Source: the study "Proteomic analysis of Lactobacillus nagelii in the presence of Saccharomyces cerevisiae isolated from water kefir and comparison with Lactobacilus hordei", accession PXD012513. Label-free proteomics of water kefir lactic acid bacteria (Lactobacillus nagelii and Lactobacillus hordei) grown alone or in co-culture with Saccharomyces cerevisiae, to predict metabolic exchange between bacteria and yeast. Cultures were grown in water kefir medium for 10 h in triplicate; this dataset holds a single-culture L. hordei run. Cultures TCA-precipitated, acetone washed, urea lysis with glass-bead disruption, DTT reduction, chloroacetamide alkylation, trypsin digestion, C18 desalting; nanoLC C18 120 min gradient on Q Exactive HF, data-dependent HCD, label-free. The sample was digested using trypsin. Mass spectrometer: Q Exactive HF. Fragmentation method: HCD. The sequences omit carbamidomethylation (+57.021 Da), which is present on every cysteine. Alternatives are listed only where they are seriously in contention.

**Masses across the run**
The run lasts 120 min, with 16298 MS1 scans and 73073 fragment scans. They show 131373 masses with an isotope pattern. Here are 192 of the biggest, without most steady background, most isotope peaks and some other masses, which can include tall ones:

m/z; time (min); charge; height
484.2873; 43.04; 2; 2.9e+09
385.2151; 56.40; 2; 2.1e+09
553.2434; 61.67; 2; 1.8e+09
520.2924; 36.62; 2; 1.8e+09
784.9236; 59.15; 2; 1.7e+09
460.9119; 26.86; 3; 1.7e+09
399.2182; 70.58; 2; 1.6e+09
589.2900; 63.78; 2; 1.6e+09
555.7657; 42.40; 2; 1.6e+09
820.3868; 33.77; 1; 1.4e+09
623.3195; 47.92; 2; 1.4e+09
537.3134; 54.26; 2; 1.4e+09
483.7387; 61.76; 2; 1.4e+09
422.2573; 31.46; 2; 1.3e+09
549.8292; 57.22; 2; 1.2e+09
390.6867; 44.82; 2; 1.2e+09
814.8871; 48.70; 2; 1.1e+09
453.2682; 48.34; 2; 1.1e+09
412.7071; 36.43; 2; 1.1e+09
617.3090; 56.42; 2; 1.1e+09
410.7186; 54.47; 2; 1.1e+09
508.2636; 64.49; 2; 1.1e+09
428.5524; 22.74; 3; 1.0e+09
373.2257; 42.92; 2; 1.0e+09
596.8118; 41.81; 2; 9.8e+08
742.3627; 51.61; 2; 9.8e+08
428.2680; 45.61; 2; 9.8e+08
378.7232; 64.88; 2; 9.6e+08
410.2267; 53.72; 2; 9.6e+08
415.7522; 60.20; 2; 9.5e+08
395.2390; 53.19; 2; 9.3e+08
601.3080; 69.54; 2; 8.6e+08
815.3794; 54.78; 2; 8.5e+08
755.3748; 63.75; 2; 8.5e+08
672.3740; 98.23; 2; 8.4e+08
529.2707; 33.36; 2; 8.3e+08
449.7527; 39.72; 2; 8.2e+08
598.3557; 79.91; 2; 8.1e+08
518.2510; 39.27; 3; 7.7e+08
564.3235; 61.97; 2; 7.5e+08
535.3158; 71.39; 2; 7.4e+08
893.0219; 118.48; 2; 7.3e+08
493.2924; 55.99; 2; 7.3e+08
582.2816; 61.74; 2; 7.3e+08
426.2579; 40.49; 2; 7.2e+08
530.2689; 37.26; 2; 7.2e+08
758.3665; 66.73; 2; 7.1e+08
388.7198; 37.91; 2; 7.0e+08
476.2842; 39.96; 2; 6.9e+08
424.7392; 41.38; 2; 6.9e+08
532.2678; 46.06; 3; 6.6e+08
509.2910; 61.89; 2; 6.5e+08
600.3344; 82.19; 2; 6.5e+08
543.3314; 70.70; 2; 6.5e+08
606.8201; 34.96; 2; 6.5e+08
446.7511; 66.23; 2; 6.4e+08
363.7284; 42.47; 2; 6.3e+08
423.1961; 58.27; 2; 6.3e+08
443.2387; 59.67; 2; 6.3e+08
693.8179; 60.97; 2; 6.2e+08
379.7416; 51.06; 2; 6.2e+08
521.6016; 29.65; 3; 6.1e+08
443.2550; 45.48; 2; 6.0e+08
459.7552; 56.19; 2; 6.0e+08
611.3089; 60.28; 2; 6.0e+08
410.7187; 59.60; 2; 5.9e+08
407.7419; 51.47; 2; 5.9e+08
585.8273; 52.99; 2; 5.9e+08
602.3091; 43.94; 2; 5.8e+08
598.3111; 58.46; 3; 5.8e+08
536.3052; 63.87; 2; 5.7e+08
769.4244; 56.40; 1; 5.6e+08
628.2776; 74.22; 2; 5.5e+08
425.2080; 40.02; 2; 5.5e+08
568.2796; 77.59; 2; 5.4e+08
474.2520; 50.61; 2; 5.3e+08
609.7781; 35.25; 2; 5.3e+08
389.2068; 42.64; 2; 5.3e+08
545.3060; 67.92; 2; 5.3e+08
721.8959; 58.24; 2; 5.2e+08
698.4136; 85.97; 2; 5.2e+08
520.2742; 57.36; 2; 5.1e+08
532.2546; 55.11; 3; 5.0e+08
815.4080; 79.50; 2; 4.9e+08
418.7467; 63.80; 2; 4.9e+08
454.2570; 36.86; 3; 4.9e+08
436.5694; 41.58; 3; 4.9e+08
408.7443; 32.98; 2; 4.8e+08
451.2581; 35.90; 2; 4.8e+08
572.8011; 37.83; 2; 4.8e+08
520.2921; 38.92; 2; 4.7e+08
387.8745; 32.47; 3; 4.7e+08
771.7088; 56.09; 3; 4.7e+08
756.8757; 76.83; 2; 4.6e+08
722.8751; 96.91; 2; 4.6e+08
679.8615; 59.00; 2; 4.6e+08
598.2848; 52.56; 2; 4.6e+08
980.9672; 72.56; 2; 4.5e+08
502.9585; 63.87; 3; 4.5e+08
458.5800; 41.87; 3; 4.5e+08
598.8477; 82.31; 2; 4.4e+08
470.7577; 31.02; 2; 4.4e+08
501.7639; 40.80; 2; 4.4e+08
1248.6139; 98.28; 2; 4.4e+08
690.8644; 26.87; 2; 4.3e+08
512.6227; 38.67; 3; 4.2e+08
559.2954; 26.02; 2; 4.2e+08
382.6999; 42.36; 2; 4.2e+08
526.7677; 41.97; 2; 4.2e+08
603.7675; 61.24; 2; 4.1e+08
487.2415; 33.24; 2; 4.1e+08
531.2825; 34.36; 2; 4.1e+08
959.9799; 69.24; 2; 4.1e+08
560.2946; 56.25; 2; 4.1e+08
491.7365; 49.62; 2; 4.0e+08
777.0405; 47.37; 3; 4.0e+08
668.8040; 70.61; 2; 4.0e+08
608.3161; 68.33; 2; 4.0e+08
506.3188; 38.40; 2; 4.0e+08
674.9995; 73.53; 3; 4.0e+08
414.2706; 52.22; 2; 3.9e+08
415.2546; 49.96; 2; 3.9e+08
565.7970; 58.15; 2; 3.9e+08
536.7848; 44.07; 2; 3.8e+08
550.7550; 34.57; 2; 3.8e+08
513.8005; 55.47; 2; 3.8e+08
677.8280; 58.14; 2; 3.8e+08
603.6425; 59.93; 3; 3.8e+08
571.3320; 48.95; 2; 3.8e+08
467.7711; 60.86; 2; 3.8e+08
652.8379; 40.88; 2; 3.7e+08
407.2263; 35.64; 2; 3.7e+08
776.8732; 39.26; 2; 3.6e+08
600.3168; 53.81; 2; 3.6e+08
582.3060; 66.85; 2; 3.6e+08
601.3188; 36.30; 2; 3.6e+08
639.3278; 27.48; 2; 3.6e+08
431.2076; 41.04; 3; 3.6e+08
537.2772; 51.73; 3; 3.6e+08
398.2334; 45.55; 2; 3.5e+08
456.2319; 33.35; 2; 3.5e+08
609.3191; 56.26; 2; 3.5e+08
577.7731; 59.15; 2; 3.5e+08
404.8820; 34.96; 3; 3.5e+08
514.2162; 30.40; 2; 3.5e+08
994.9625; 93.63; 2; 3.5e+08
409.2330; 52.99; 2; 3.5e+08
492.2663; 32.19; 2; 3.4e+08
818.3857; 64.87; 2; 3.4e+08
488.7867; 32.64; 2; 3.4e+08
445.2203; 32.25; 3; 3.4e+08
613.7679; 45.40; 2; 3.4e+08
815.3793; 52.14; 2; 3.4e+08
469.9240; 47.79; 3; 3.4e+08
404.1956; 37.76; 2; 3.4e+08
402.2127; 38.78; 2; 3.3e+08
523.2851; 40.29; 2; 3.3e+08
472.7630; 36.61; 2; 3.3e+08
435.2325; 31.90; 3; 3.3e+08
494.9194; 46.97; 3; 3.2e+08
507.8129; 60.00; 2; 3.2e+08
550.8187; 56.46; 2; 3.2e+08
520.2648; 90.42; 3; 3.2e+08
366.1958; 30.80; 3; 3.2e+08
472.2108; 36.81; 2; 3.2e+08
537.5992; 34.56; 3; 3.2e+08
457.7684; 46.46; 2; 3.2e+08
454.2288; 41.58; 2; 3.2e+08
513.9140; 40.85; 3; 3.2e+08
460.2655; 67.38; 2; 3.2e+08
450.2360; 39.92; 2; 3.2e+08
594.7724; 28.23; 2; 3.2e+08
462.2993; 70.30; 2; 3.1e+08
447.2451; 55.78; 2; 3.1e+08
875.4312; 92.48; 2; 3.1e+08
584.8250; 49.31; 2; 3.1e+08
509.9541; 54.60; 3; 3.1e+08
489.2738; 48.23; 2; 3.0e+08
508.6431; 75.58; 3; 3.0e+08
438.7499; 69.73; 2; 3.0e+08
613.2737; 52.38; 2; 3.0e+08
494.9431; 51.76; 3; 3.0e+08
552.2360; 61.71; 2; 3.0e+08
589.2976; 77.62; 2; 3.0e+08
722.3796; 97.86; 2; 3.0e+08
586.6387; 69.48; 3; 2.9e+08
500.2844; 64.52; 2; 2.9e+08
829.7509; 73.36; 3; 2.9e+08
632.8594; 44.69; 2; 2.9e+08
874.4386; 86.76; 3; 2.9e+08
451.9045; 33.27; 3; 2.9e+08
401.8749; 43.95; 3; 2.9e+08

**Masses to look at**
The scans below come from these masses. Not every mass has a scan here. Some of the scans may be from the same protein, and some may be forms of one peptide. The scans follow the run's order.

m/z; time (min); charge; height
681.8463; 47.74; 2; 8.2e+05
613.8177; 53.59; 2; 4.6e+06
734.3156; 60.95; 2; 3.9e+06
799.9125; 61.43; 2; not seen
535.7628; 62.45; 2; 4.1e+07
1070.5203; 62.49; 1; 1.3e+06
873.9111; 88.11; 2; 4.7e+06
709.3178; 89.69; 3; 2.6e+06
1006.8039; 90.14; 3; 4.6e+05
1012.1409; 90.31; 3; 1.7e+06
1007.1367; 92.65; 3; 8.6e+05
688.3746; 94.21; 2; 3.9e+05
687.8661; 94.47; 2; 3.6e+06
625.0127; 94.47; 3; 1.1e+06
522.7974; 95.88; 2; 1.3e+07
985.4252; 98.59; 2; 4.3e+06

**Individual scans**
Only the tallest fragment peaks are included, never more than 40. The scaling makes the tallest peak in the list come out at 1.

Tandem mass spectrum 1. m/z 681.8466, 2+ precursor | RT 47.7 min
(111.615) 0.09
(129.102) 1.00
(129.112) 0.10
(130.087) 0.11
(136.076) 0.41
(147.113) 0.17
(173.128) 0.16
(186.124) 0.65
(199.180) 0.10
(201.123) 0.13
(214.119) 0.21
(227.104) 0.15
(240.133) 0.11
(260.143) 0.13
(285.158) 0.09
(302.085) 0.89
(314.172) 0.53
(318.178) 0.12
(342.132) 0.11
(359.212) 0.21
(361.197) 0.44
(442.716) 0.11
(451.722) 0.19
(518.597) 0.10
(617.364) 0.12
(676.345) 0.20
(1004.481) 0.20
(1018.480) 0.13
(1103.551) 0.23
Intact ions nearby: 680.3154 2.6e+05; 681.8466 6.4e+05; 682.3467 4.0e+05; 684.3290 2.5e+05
Suggested sequence: MKVESWQGVNGK
How sure: 85%
Other candidates: none
From: Uncharacterized protein (BSQ49_12250, A0A3Q8CZK6, Liquorilactobacillus hordei)
Ions assigned: 129.10 is y1-H2O, 130.09 is y1-NH3, 147.11 is y1, 186.12 is y2-H2O, 260.14 is b2, 318.18 is y3, 359.21 is b3, 1004.48 is y9, 1103.55 is y10

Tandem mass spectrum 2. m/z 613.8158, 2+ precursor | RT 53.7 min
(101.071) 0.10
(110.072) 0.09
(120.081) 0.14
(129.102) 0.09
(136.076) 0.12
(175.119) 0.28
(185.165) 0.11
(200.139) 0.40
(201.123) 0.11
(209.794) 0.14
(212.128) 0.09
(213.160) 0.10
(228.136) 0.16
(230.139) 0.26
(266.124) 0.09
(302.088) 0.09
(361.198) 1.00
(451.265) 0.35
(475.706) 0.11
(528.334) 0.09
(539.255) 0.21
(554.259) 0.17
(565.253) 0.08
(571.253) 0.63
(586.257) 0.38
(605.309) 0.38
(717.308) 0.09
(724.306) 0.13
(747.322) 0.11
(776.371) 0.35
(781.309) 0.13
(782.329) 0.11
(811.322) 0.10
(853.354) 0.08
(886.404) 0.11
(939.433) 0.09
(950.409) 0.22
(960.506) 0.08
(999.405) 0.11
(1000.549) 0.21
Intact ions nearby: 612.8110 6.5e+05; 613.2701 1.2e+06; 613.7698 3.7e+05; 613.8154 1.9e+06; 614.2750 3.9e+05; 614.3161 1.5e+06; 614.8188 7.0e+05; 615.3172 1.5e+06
Suggested sequence: RVNSGFDYIR
How sure: 45%
Other candidates: none
From: Histidine phosphatase family protein (BSQ49_01085, A0A3Q8CC22, Liquorilactobacillus hordei), if the peptide is right
Ions assigned: 120.08 is immonium F, 136.08 is immonium Y, 175.12 is y1, 451.27 is y3, 605.31 is precursor-NH3++, 776.37 is b7, 939.43 is b8

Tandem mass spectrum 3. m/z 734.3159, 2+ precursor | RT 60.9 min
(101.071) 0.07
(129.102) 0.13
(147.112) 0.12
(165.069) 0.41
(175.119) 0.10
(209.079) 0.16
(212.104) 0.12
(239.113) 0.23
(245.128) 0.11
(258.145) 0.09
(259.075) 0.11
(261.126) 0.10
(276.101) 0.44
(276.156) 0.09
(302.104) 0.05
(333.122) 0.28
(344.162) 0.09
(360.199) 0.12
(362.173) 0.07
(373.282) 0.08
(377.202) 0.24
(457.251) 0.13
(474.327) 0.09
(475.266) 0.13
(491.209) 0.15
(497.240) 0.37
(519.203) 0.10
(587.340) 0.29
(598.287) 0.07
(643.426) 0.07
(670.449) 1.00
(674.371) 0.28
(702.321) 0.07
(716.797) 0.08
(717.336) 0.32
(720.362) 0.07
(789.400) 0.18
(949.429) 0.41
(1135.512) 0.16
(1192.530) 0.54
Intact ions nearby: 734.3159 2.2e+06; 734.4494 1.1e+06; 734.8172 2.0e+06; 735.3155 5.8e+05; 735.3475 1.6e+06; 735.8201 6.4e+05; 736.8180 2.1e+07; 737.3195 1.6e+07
Suggested sequence: M[Oxidation]QGWCDSPLTEK
How sure: 99%
Other candidates: none
From: Histidine phosphatase family protein (BSQ49_01085, A0A3Q8CC22, Liquorilactobacillus hordei)
Ions assigned: 101.07 is immonium Q, 129.10 is y1-H2O, 147.11 is y1, 212.10 is b2-CH4SO, 258.15 is y2-H2O, 259.08 is b2-NH3, 276.10 is b2, 276.16 is y2, 333.12 is b3, 377.20 is y3, 491.21 is a4, 519.20 is b4, 587.34 is y5, 674.37 is y6, 702.32 is precursor-CH4SO++, 789.40 is y7, 949.43 is y8, 1135.51 is y9, 1192.53 is y10

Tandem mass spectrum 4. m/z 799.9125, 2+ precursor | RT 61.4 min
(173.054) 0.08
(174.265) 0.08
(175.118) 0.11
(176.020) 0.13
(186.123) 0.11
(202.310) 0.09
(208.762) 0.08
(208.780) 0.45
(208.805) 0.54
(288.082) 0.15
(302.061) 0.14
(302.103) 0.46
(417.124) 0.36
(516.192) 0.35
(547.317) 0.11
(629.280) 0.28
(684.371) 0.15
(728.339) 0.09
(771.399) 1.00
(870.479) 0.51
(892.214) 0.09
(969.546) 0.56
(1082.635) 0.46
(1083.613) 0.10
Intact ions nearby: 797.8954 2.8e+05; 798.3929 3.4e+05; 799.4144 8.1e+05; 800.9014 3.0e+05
Suggested sequence: DGDEVLVVSHGTTIR with an M+1 precursor
How sure: 99%
Other candidates: none
From: Histidine phosphatase family protein (BSQ49_01085, A0A3Q8CC22, Liquorilactobacillus hordei)
Ions assigned: 173.05 is b2, 175.12 is y1, 288.08 is b3, 417.12 is b4, 516.19 is b5, 547.32 is y5, 629.28 is b6, 684.37 is y6, 728.34 is b7, 771.40 is y7, 870.48 is y8, 969.55 is y9, 1082.64 is y10

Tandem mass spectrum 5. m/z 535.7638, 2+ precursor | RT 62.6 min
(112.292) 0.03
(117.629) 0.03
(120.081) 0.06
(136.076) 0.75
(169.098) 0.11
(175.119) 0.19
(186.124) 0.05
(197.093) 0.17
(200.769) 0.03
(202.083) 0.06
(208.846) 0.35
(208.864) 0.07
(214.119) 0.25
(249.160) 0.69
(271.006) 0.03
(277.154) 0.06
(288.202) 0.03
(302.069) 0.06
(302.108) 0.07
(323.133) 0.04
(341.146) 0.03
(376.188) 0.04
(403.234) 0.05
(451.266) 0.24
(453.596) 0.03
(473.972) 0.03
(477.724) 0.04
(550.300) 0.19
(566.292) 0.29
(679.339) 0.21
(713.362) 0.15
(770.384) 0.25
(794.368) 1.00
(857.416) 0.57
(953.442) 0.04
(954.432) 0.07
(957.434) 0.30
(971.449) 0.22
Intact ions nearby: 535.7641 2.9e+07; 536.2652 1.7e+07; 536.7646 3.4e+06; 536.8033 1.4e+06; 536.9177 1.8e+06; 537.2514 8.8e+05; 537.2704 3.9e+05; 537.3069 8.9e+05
Suggested sequence: VNSGFDYIR
How sure: 90%
Other candidates: none
From: Histidine phosphatase family protein (BSQ49_01085, A0A3Q8CC22, Liquorilactobacillus hordei)
Ions assigned: 120.08 is immonium F, 136.08 is immonium Y, 175.12 is y1, 186.12 is a2, 197.09 is b2-NH3, 202.08 is int NS, 214.12 is b2, 288.20 is y2, 341.15 is b4-NH3, 451.27 is y3, 477.72 is y8-NH3++, 566.29 is y4, 713.36 is y5, 770.38 is y6, 857.42 is y7, 953.44 is y8-H2O, 954.43 is y8-NH3
Looks chimeric with: LYDEFVER [z=2] - 277.15 is b2, 550.30 is y4, 679.34 is y5, 794.37 is y6, 957.43 is y7

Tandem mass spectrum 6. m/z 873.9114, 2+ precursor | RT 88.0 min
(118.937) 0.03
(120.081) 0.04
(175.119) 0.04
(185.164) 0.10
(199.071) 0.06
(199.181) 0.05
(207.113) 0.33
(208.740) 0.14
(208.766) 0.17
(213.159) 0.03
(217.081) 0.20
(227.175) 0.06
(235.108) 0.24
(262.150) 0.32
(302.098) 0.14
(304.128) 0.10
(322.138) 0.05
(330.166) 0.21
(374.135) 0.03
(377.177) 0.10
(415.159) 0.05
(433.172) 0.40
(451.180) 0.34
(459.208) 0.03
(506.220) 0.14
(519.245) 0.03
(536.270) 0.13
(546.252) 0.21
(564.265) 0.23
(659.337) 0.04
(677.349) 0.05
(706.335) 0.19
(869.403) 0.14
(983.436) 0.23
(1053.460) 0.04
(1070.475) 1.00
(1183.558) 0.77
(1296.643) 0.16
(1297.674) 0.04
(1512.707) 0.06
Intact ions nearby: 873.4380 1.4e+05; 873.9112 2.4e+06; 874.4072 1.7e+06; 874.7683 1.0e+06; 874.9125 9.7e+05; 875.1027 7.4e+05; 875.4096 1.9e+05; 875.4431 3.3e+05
Suggested sequence: SFSEIISNYSIEDSR
How sure: 99%
Other candidates: none
From: Histidine phosphatase family protein (BSQ49_01085, A0A3Q8CC22, Liquorilactobacillus hordei)
Ions assigned: 120.08 is immonium F, 175.12 is y1, 199.07 is int SE-H2O, 199.18 is int II-CO, 207.11 is a2, 217.08 is int SE, 227.18 is int II, 235.11 is b2, 262.15 is y2, 304.13 is b3-H2O, 322.14 is b3, 330.17 is int SEI, 377.18 is y3, 433.17 is b4-H2O, 451.18 is b4, 506.22 is y4, 536.27 is a5, 546.25 is b5-H2O, 564.27 is b5, 659.34 is b6-H2O, 677.35 is b6, 706.34 is y6, 869.40 is y7, 983.44 is y8, 1053.46 is y9-NH3, 1070.48 is y9, 1183.56 is y10, 1296.64 is y11, 1512.71 is y13

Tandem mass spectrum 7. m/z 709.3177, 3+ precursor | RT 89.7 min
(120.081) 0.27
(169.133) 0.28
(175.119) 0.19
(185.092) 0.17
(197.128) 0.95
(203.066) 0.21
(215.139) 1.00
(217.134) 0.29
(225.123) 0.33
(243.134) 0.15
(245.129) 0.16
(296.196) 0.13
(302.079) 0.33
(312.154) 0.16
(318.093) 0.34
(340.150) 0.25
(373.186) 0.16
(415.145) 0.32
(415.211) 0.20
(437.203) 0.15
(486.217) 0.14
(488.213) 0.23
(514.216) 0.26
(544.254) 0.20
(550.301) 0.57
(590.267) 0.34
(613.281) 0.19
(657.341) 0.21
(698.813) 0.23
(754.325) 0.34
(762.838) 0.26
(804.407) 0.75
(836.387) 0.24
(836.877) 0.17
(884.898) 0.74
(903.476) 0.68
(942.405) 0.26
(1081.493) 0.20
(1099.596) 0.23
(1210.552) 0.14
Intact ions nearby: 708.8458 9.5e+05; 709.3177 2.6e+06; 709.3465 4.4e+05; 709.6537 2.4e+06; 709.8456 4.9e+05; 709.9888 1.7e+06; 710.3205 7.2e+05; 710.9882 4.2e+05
Suggested sequence: EIDPFQDAESNDEFWKR
How sure: 99%
Other candidates: none
From: Histidine phosphatase family protein (BSQ49_01085, A0A3Q8CC22, Liquorilactobacillus hordei)
Ions assigned: 120.08 is immonium F, 175.12 is y1, 215.14 is a2, 225.12 is b2-H2O, 243.13 is b2, 340.15 is b3-H2O, 373.19 is int PFQ, 437.20 is b4-H2O, 488.21 is int DPFQ, 590.27 is y14+++, 698.81 is y11++, 754.33 is y12-NH3++, 762.84 is y12++, 836.39 is y13++, 884.90 is y14++, 942.41 is y15++, 1081.49 is y8, 1210.55 is y9
Looks chimeric with: SDDPVVFLEHMK [z=2] - 203.07 is b2, 318.09 is b3, 415.15 is b4, 415.21 is y3, 514.22 is b5, 544.25 is y4, 613.28 is b6, 657.34 is y5, 804.41 is y6, 903.48 is y7, 1099.60 is y9

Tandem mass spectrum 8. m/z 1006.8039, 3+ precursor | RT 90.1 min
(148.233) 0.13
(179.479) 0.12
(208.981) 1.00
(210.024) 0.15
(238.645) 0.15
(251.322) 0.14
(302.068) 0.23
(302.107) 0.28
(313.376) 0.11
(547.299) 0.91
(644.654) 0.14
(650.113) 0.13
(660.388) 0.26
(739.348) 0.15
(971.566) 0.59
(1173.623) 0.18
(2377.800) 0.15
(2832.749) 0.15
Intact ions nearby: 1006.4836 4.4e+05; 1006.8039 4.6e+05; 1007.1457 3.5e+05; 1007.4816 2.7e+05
Suggested sequence: NTCHIIMDENNN[Deamidated]STSLSDPTILPQFR
How sure: 15%
Other candidates: NTCHIIMDEN[Deamidated]NNSTSLSDPTILPQFR (prob. 15%); NTCHIIMDENN[Deamidated]NSTSLSDPTILPQFR (prob. 15%); NTCHIIMDENNNSTSLSDPTILPQFR with an M+1 precursor (prob. 10%)
A deamidated peptide is hard to tell from a heavier isotope of the unmodified one.
From: Histidine phosphatase family protein (BSQ49_01085, A0A3Q8CC22, Liquorilactobacillus hordei), if the peptide is right
Ions assigned, assuming the first: 547.30 is y4, 660.39 is y5, 739.35 is b6, 971.57 is y8, 1173.62 is y10

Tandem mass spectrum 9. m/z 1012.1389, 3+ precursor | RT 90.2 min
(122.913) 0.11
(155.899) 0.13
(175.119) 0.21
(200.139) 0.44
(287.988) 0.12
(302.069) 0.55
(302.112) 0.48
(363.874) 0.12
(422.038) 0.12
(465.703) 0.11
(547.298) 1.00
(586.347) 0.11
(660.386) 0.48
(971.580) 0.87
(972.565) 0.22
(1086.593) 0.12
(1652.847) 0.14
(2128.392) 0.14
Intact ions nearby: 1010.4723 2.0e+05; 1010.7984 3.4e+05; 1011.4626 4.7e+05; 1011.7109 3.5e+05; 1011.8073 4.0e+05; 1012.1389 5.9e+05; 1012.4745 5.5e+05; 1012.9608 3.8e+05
Suggested sequence: NTCHIIM[Oxidation]DENNNSTSLSDPTILPQFR with an M+1 precursor
How sure: 50%
Other candidates: none
From: Histidine phosphatase family protein (BSQ49_01085, A0A3Q8CC22, Liquorilactobacillus hordei), if the peptide is right
Ions assigned: 175.12 is y1, 547.30 is y4, 660.39 is y5, 1086.59 is y9

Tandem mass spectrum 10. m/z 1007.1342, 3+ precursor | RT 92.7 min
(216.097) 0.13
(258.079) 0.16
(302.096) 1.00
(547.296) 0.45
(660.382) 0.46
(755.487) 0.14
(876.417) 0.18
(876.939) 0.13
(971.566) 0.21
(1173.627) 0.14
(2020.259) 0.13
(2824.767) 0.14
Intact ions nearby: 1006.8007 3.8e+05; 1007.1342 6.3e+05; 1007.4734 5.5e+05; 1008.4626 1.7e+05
Suggested sequence: NTCHIIMDENNN[Deamidated]STSLSDPTILPQFR with an M+1 precursor
How sure: 20%
Other candidates: NTCHIIMDENN[Deamidated]NSTSLSDPTILPQFR with an M+1 precursor (prob. 20%); NTCHIIMDEN[Deamidated]NNSTSLSDPTILPQFR with an M+1 precursor (prob. 15%)
From: Histidine phosphatase family protein (BSQ49_01085, A0A3Q8CC22, Liquorilactobacillus hordei), if the peptide is right
Ions assigned, assuming the first: 216.10 is b2, 547.30 is y4, 660.38 is y5, 971.57 is y8, 1173.63 is y10

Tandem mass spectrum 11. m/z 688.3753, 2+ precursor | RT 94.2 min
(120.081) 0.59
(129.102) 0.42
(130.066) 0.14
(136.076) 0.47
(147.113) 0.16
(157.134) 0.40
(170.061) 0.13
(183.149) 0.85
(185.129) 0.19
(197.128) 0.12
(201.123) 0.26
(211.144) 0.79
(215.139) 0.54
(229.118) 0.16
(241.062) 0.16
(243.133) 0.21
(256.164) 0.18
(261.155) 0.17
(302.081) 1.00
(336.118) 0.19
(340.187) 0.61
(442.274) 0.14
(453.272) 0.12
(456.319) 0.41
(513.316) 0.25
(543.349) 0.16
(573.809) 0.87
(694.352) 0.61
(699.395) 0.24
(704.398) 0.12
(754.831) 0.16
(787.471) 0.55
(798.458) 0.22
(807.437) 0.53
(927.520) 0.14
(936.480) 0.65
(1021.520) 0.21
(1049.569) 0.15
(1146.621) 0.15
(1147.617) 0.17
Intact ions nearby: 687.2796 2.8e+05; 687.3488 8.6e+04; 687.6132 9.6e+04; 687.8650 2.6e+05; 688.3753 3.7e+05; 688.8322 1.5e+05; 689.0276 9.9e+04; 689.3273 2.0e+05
Suggested sequence: IDPLEISQAFNK with an M+1 precursor
How sure: 90%
Other candidates: none
From: Uncharacterized protein (BSQ49_12250, A0A3Q8CZK6, Liquorilactobacillus hordei)
Ions assigned: 120.08 is immonium F, 129.10 is y1-H2O, 147.11 is y1, 201.12 is a2, 229.12 is b2, 261.16 is y2, 340.19 is int PLE, 453.27 is int PLEI, 573.81 is y10++, 694.35 is y6, 807.44 is y7, 936.48 is y8, 1049.57 is y9, 1146.62 is y10, 1147.62 is y10 iso1

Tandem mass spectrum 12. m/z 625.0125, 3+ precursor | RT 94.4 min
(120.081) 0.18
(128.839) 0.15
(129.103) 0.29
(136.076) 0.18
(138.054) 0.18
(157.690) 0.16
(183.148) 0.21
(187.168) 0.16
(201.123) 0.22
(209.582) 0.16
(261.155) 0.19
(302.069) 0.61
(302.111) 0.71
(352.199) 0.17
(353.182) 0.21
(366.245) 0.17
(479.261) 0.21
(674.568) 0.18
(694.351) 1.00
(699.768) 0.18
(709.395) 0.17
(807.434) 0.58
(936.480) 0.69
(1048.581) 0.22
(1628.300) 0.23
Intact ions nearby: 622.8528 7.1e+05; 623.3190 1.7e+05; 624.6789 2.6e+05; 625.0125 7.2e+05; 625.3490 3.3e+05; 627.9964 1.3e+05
Suggested sequence: QQIKIDPLEISQAFNK with an M+1 precursor
How sure: 90%
Other candidates: none
From: Uncharacterized protein (BSQ49_12250, A0A3Q8CZK6, Liquorilactobacillus hordei)
Ions assigned: 120.08 is immonium F, 129.10 is y1-H2O, 201.12 is int IS, 261.16 is y2, 352.20 is b3-H2O, 353.18 is b3-NH3, 479.26 is y4, 694.35 is y6, 807.43 is y7, 936.48 is y8

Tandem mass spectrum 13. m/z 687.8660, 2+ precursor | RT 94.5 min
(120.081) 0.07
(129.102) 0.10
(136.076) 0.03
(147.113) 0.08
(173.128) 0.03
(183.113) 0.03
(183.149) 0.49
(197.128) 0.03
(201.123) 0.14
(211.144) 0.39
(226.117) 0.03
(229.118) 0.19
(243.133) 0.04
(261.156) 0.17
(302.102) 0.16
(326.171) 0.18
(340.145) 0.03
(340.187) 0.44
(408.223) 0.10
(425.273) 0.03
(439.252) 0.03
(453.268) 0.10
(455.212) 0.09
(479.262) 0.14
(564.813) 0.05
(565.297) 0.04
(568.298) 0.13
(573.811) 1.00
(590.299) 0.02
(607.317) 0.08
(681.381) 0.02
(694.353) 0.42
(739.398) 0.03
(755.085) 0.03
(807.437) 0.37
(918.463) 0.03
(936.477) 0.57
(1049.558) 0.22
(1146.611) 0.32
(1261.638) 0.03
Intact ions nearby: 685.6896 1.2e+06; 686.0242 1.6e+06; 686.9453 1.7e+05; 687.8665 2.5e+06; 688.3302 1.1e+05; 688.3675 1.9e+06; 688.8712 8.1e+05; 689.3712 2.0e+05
Suggested sequence: IDPLEISQAFNK
How sure: 99%
Other candidates: none
From: Uncharacterized protein (BSQ49_12250, A0A3Q8CZK6, Liquorilactobacillus hordei)
Ions assigned: 120.08 is immonium F, 129.10 is y1-H2O, 147.11 is y1, 183.15 is int PL-CO, 201.12 is a2, 211.14 is int PL, 229.12 is b2, 243.13 is int LE, 261.16 is y2, 326.17 is b3, 340.19 is int PLE, 408.22 is y3, 439.25 is b4, 453.27 is int PLEI, 455.21 is int DPLE, 479.26 is y4, 565.30 is y10-NH3++, 568.30 is b5, 573.81 is y10++, 590.30 is y5-NH3, 607.32 is y5, 681.38 is b6, 694.35 is y6, 807.44 is y7, 918.46 is y8-H2O, 936.48 is y8, 1049.56 is y9, 1146.61 is y10, 1261.64 is y11

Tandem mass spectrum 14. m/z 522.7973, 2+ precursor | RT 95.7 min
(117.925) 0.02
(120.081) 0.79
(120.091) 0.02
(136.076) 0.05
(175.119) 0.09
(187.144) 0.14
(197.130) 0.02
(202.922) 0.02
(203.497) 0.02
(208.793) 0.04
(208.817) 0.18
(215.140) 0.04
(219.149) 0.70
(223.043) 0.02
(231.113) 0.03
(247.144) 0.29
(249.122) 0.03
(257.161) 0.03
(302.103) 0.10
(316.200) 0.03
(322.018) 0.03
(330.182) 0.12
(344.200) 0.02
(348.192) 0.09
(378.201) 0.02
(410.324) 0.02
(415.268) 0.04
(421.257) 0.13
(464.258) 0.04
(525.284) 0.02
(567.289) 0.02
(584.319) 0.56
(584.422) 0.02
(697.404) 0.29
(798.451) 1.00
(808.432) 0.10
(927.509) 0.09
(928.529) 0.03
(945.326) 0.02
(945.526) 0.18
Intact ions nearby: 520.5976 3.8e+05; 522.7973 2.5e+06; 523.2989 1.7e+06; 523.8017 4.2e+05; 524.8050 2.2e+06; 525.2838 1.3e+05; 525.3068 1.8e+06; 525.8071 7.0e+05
Suggested sequence: VFTIYFVR
How sure: 99%
Other candidates: none
From: Histidine phosphatase family protein (BSQ49_01085, A0A3Q8CC22, Liquorilactobacillus hordei)
Ions assigned: 120.08 is immonium F, 136.08 is immonium Y, 175.12 is y1, 187.14 is int TI-CO, 197.13 is int TI-H2O, 215.14 is int TI, 219.15 is a2, 231.11 is int FT-H2O, 247.14 is b2, 249.12 is int FT, 257.16 is y2-NH3, 330.18 is b3-H2O, 348.19 is b3, 378.20 is int TIY, 421.26 is y3, 464.26 is y7-H2O++, 567.29 is y4-NH3, 584.32 is y4, 697.40 is y5, 798.45 is y6, 927.51 is y7-H2O, 945.53 is y7

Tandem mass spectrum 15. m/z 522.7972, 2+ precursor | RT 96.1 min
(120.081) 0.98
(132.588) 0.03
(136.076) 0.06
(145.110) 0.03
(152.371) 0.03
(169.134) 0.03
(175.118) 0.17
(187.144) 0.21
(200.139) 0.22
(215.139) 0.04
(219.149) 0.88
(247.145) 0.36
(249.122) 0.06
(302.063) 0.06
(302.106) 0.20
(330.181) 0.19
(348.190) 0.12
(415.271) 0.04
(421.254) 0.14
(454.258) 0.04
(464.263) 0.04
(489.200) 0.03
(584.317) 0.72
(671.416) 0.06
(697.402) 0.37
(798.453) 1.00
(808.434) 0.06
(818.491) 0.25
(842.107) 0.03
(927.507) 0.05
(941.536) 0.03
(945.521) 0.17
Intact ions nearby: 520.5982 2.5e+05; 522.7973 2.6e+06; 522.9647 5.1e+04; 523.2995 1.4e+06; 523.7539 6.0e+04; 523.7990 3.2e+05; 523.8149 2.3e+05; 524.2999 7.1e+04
Same precursor as scan 14 and at about the same time. Shared peaks include that scan's b2, b3, y1, y3, y4, y5, y6 and y7.
Suggested sequence: VFTIYFVR
How sure: 99%
Other candidates: none
From: Histidine phosphatase family protein (BSQ49_01085, A0A3Q8CC22, Liquorilactobacillus hordei)
Ions assigned: 120.08 is immonium F, 136.08 is immonium Y, 175.12 is y1, 187.14 is int TI-CO, 215.14 is int TI, 219.15 is a2, 247.15 is b2, 249.12 is int FT, 330.18 is b3-H2O, 348.19 is b3, 421.25 is y3, 464.26 is y7-H2O++, 584.32 is y4, 697.40 is y5, 798.45 is y6, 927.51 is y7-H2O, 945.52 is y7

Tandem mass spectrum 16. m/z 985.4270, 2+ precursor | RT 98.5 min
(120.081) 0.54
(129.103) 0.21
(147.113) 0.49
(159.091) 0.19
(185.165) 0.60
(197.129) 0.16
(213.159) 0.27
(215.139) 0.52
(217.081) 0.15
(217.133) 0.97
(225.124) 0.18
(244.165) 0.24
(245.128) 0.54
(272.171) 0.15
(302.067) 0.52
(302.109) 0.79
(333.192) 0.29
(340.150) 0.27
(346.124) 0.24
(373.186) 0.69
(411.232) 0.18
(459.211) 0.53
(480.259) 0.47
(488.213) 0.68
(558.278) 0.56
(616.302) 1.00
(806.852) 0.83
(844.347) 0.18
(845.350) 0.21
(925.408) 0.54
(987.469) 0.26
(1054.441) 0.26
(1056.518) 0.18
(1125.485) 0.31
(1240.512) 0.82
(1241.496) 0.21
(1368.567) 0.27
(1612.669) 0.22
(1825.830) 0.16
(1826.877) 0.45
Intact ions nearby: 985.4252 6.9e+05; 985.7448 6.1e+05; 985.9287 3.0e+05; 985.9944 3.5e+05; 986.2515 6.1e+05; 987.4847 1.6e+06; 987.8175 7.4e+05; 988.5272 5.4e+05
Compared with scan 7, this peptide measures about 156.09 Da lighter. Moved by the same mass, divided by the ion's charge: that scan's y8 to 925.41 (y7 here), y9 to 1054.44 (y8 here), y14++ to 806.85 (y13++ here).
Suggested sequence: EIDPFQDAESNDEFWK
How sure: 99%
Other candidates: none
From: Histidine phosphatase family protein (BSQ49_01085, A0A3Q8CC22, Liquorilactobacillus hordei)
Ions assigned: 120.08 is immonium F, 129.10 is y1-H2O, 147.11 is y1, 159.09 is immonium W, 215.14 is a2, 225.12 is b2-H2O, 333.19 is y2, 340.15 is b3-H2O, 373.19 is int PFQ, 480.26 is y3, 488.21 is int DPFQ, 806.85 is y13++, 925.41 is y7, 1054.44 is y8, 1125.49 is y9, 1240.51 is y10, 1368.57 is y11, 1612.67 is y13

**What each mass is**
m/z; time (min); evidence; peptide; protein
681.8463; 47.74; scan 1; MKVESWQGVNGK; Uncharacterized protein (A0A3Q8CZK6)
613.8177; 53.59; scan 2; RVNSGFDYIR (only a guess); Histidine phosphatase family protein (A0A3Q8CC22), if the peptide is right
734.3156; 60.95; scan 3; M[Oxidation]QGWCDSPLTEK; Histidine phosphatase family protein (A0A3Q8CC22)
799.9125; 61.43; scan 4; DGDEVLVVSHGTTIR with an M+1 precursor; Histidine phosphatase family protein (A0A3Q8CC22)
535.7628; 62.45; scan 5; VNSGFDYIR; Histidine phosphatase family protein (A0A3Q8CC22)
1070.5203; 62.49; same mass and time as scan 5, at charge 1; VNSGFDYIR; Histidine phosphatase family protein (A0A3Q8CC22)
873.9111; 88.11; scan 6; SFSEIISNYSIEDSR; Histidine phosphatase family protein (A0A3Q8CC22)
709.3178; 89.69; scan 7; EIDPFQDAESNDEFWKR; Histidine phosphatase family protein (A0A3Q8CC22)
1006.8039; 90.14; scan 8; NTCHIIMDENNN[Deamidated]STSLSDPTILPQFR (only a guess); Histidine phosphatase family protein (A0A3Q8CC22), if the peptide is right
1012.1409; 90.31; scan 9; NTCHIIM[Oxidation]DENNNSTSLSDPTILPQFR with an M+1 precursor (only a guess); Histidine phosphatase family protein (A0A3Q8CC22), if the peptide is right
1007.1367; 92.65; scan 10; NTCHIIMDENNN[Deamidated]STSLSDPTILPQFR with an M+1 precursor (only a guess); Histidine phosphatase family protein (A0A3Q8CC22), if the peptide is right
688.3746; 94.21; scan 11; IDPLEISQAFNK with an M+1 precursor; Uncharacterized protein (A0A3Q8CZK6)
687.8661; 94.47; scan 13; IDPLEISQAFNK; Uncharacterized protein (A0A3Q8CZK6)
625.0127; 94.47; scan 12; QQIKIDPLEISQAFNK with an M+1 precursor; Uncharacterized protein (A0A3Q8CZK6)
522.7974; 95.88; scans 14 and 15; VFTIYFVR; Histidine phosphatase family protein (A0A3Q8CC22)
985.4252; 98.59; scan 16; EIDPFQDAESNDEFWK; Histidine phosphatase family protein (A0A3Q8CC22)

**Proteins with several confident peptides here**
- Scans 1, 11, 12 and 13: 3 peptides of Uncharacterized protein (BSQ49_12250, A0A3Q8CZK6, Liquorilactobacillus hordei). These scans cover residues 1-12 and 60-75 of its 204 residues.
- Scans 3, 4, 5, 6, 7, 14, 15 and 16: 7 peptides of Histidine phosphatase family protein (BSQ49_01085, A0A3Q8CC22, Liquorilactobacillus hordei). These scans cover residues 2-9, 21-32, 114-128, 133-158 and 163-177 of its 223 residues. Scans 2, 8, 9 and 10 may belong here too.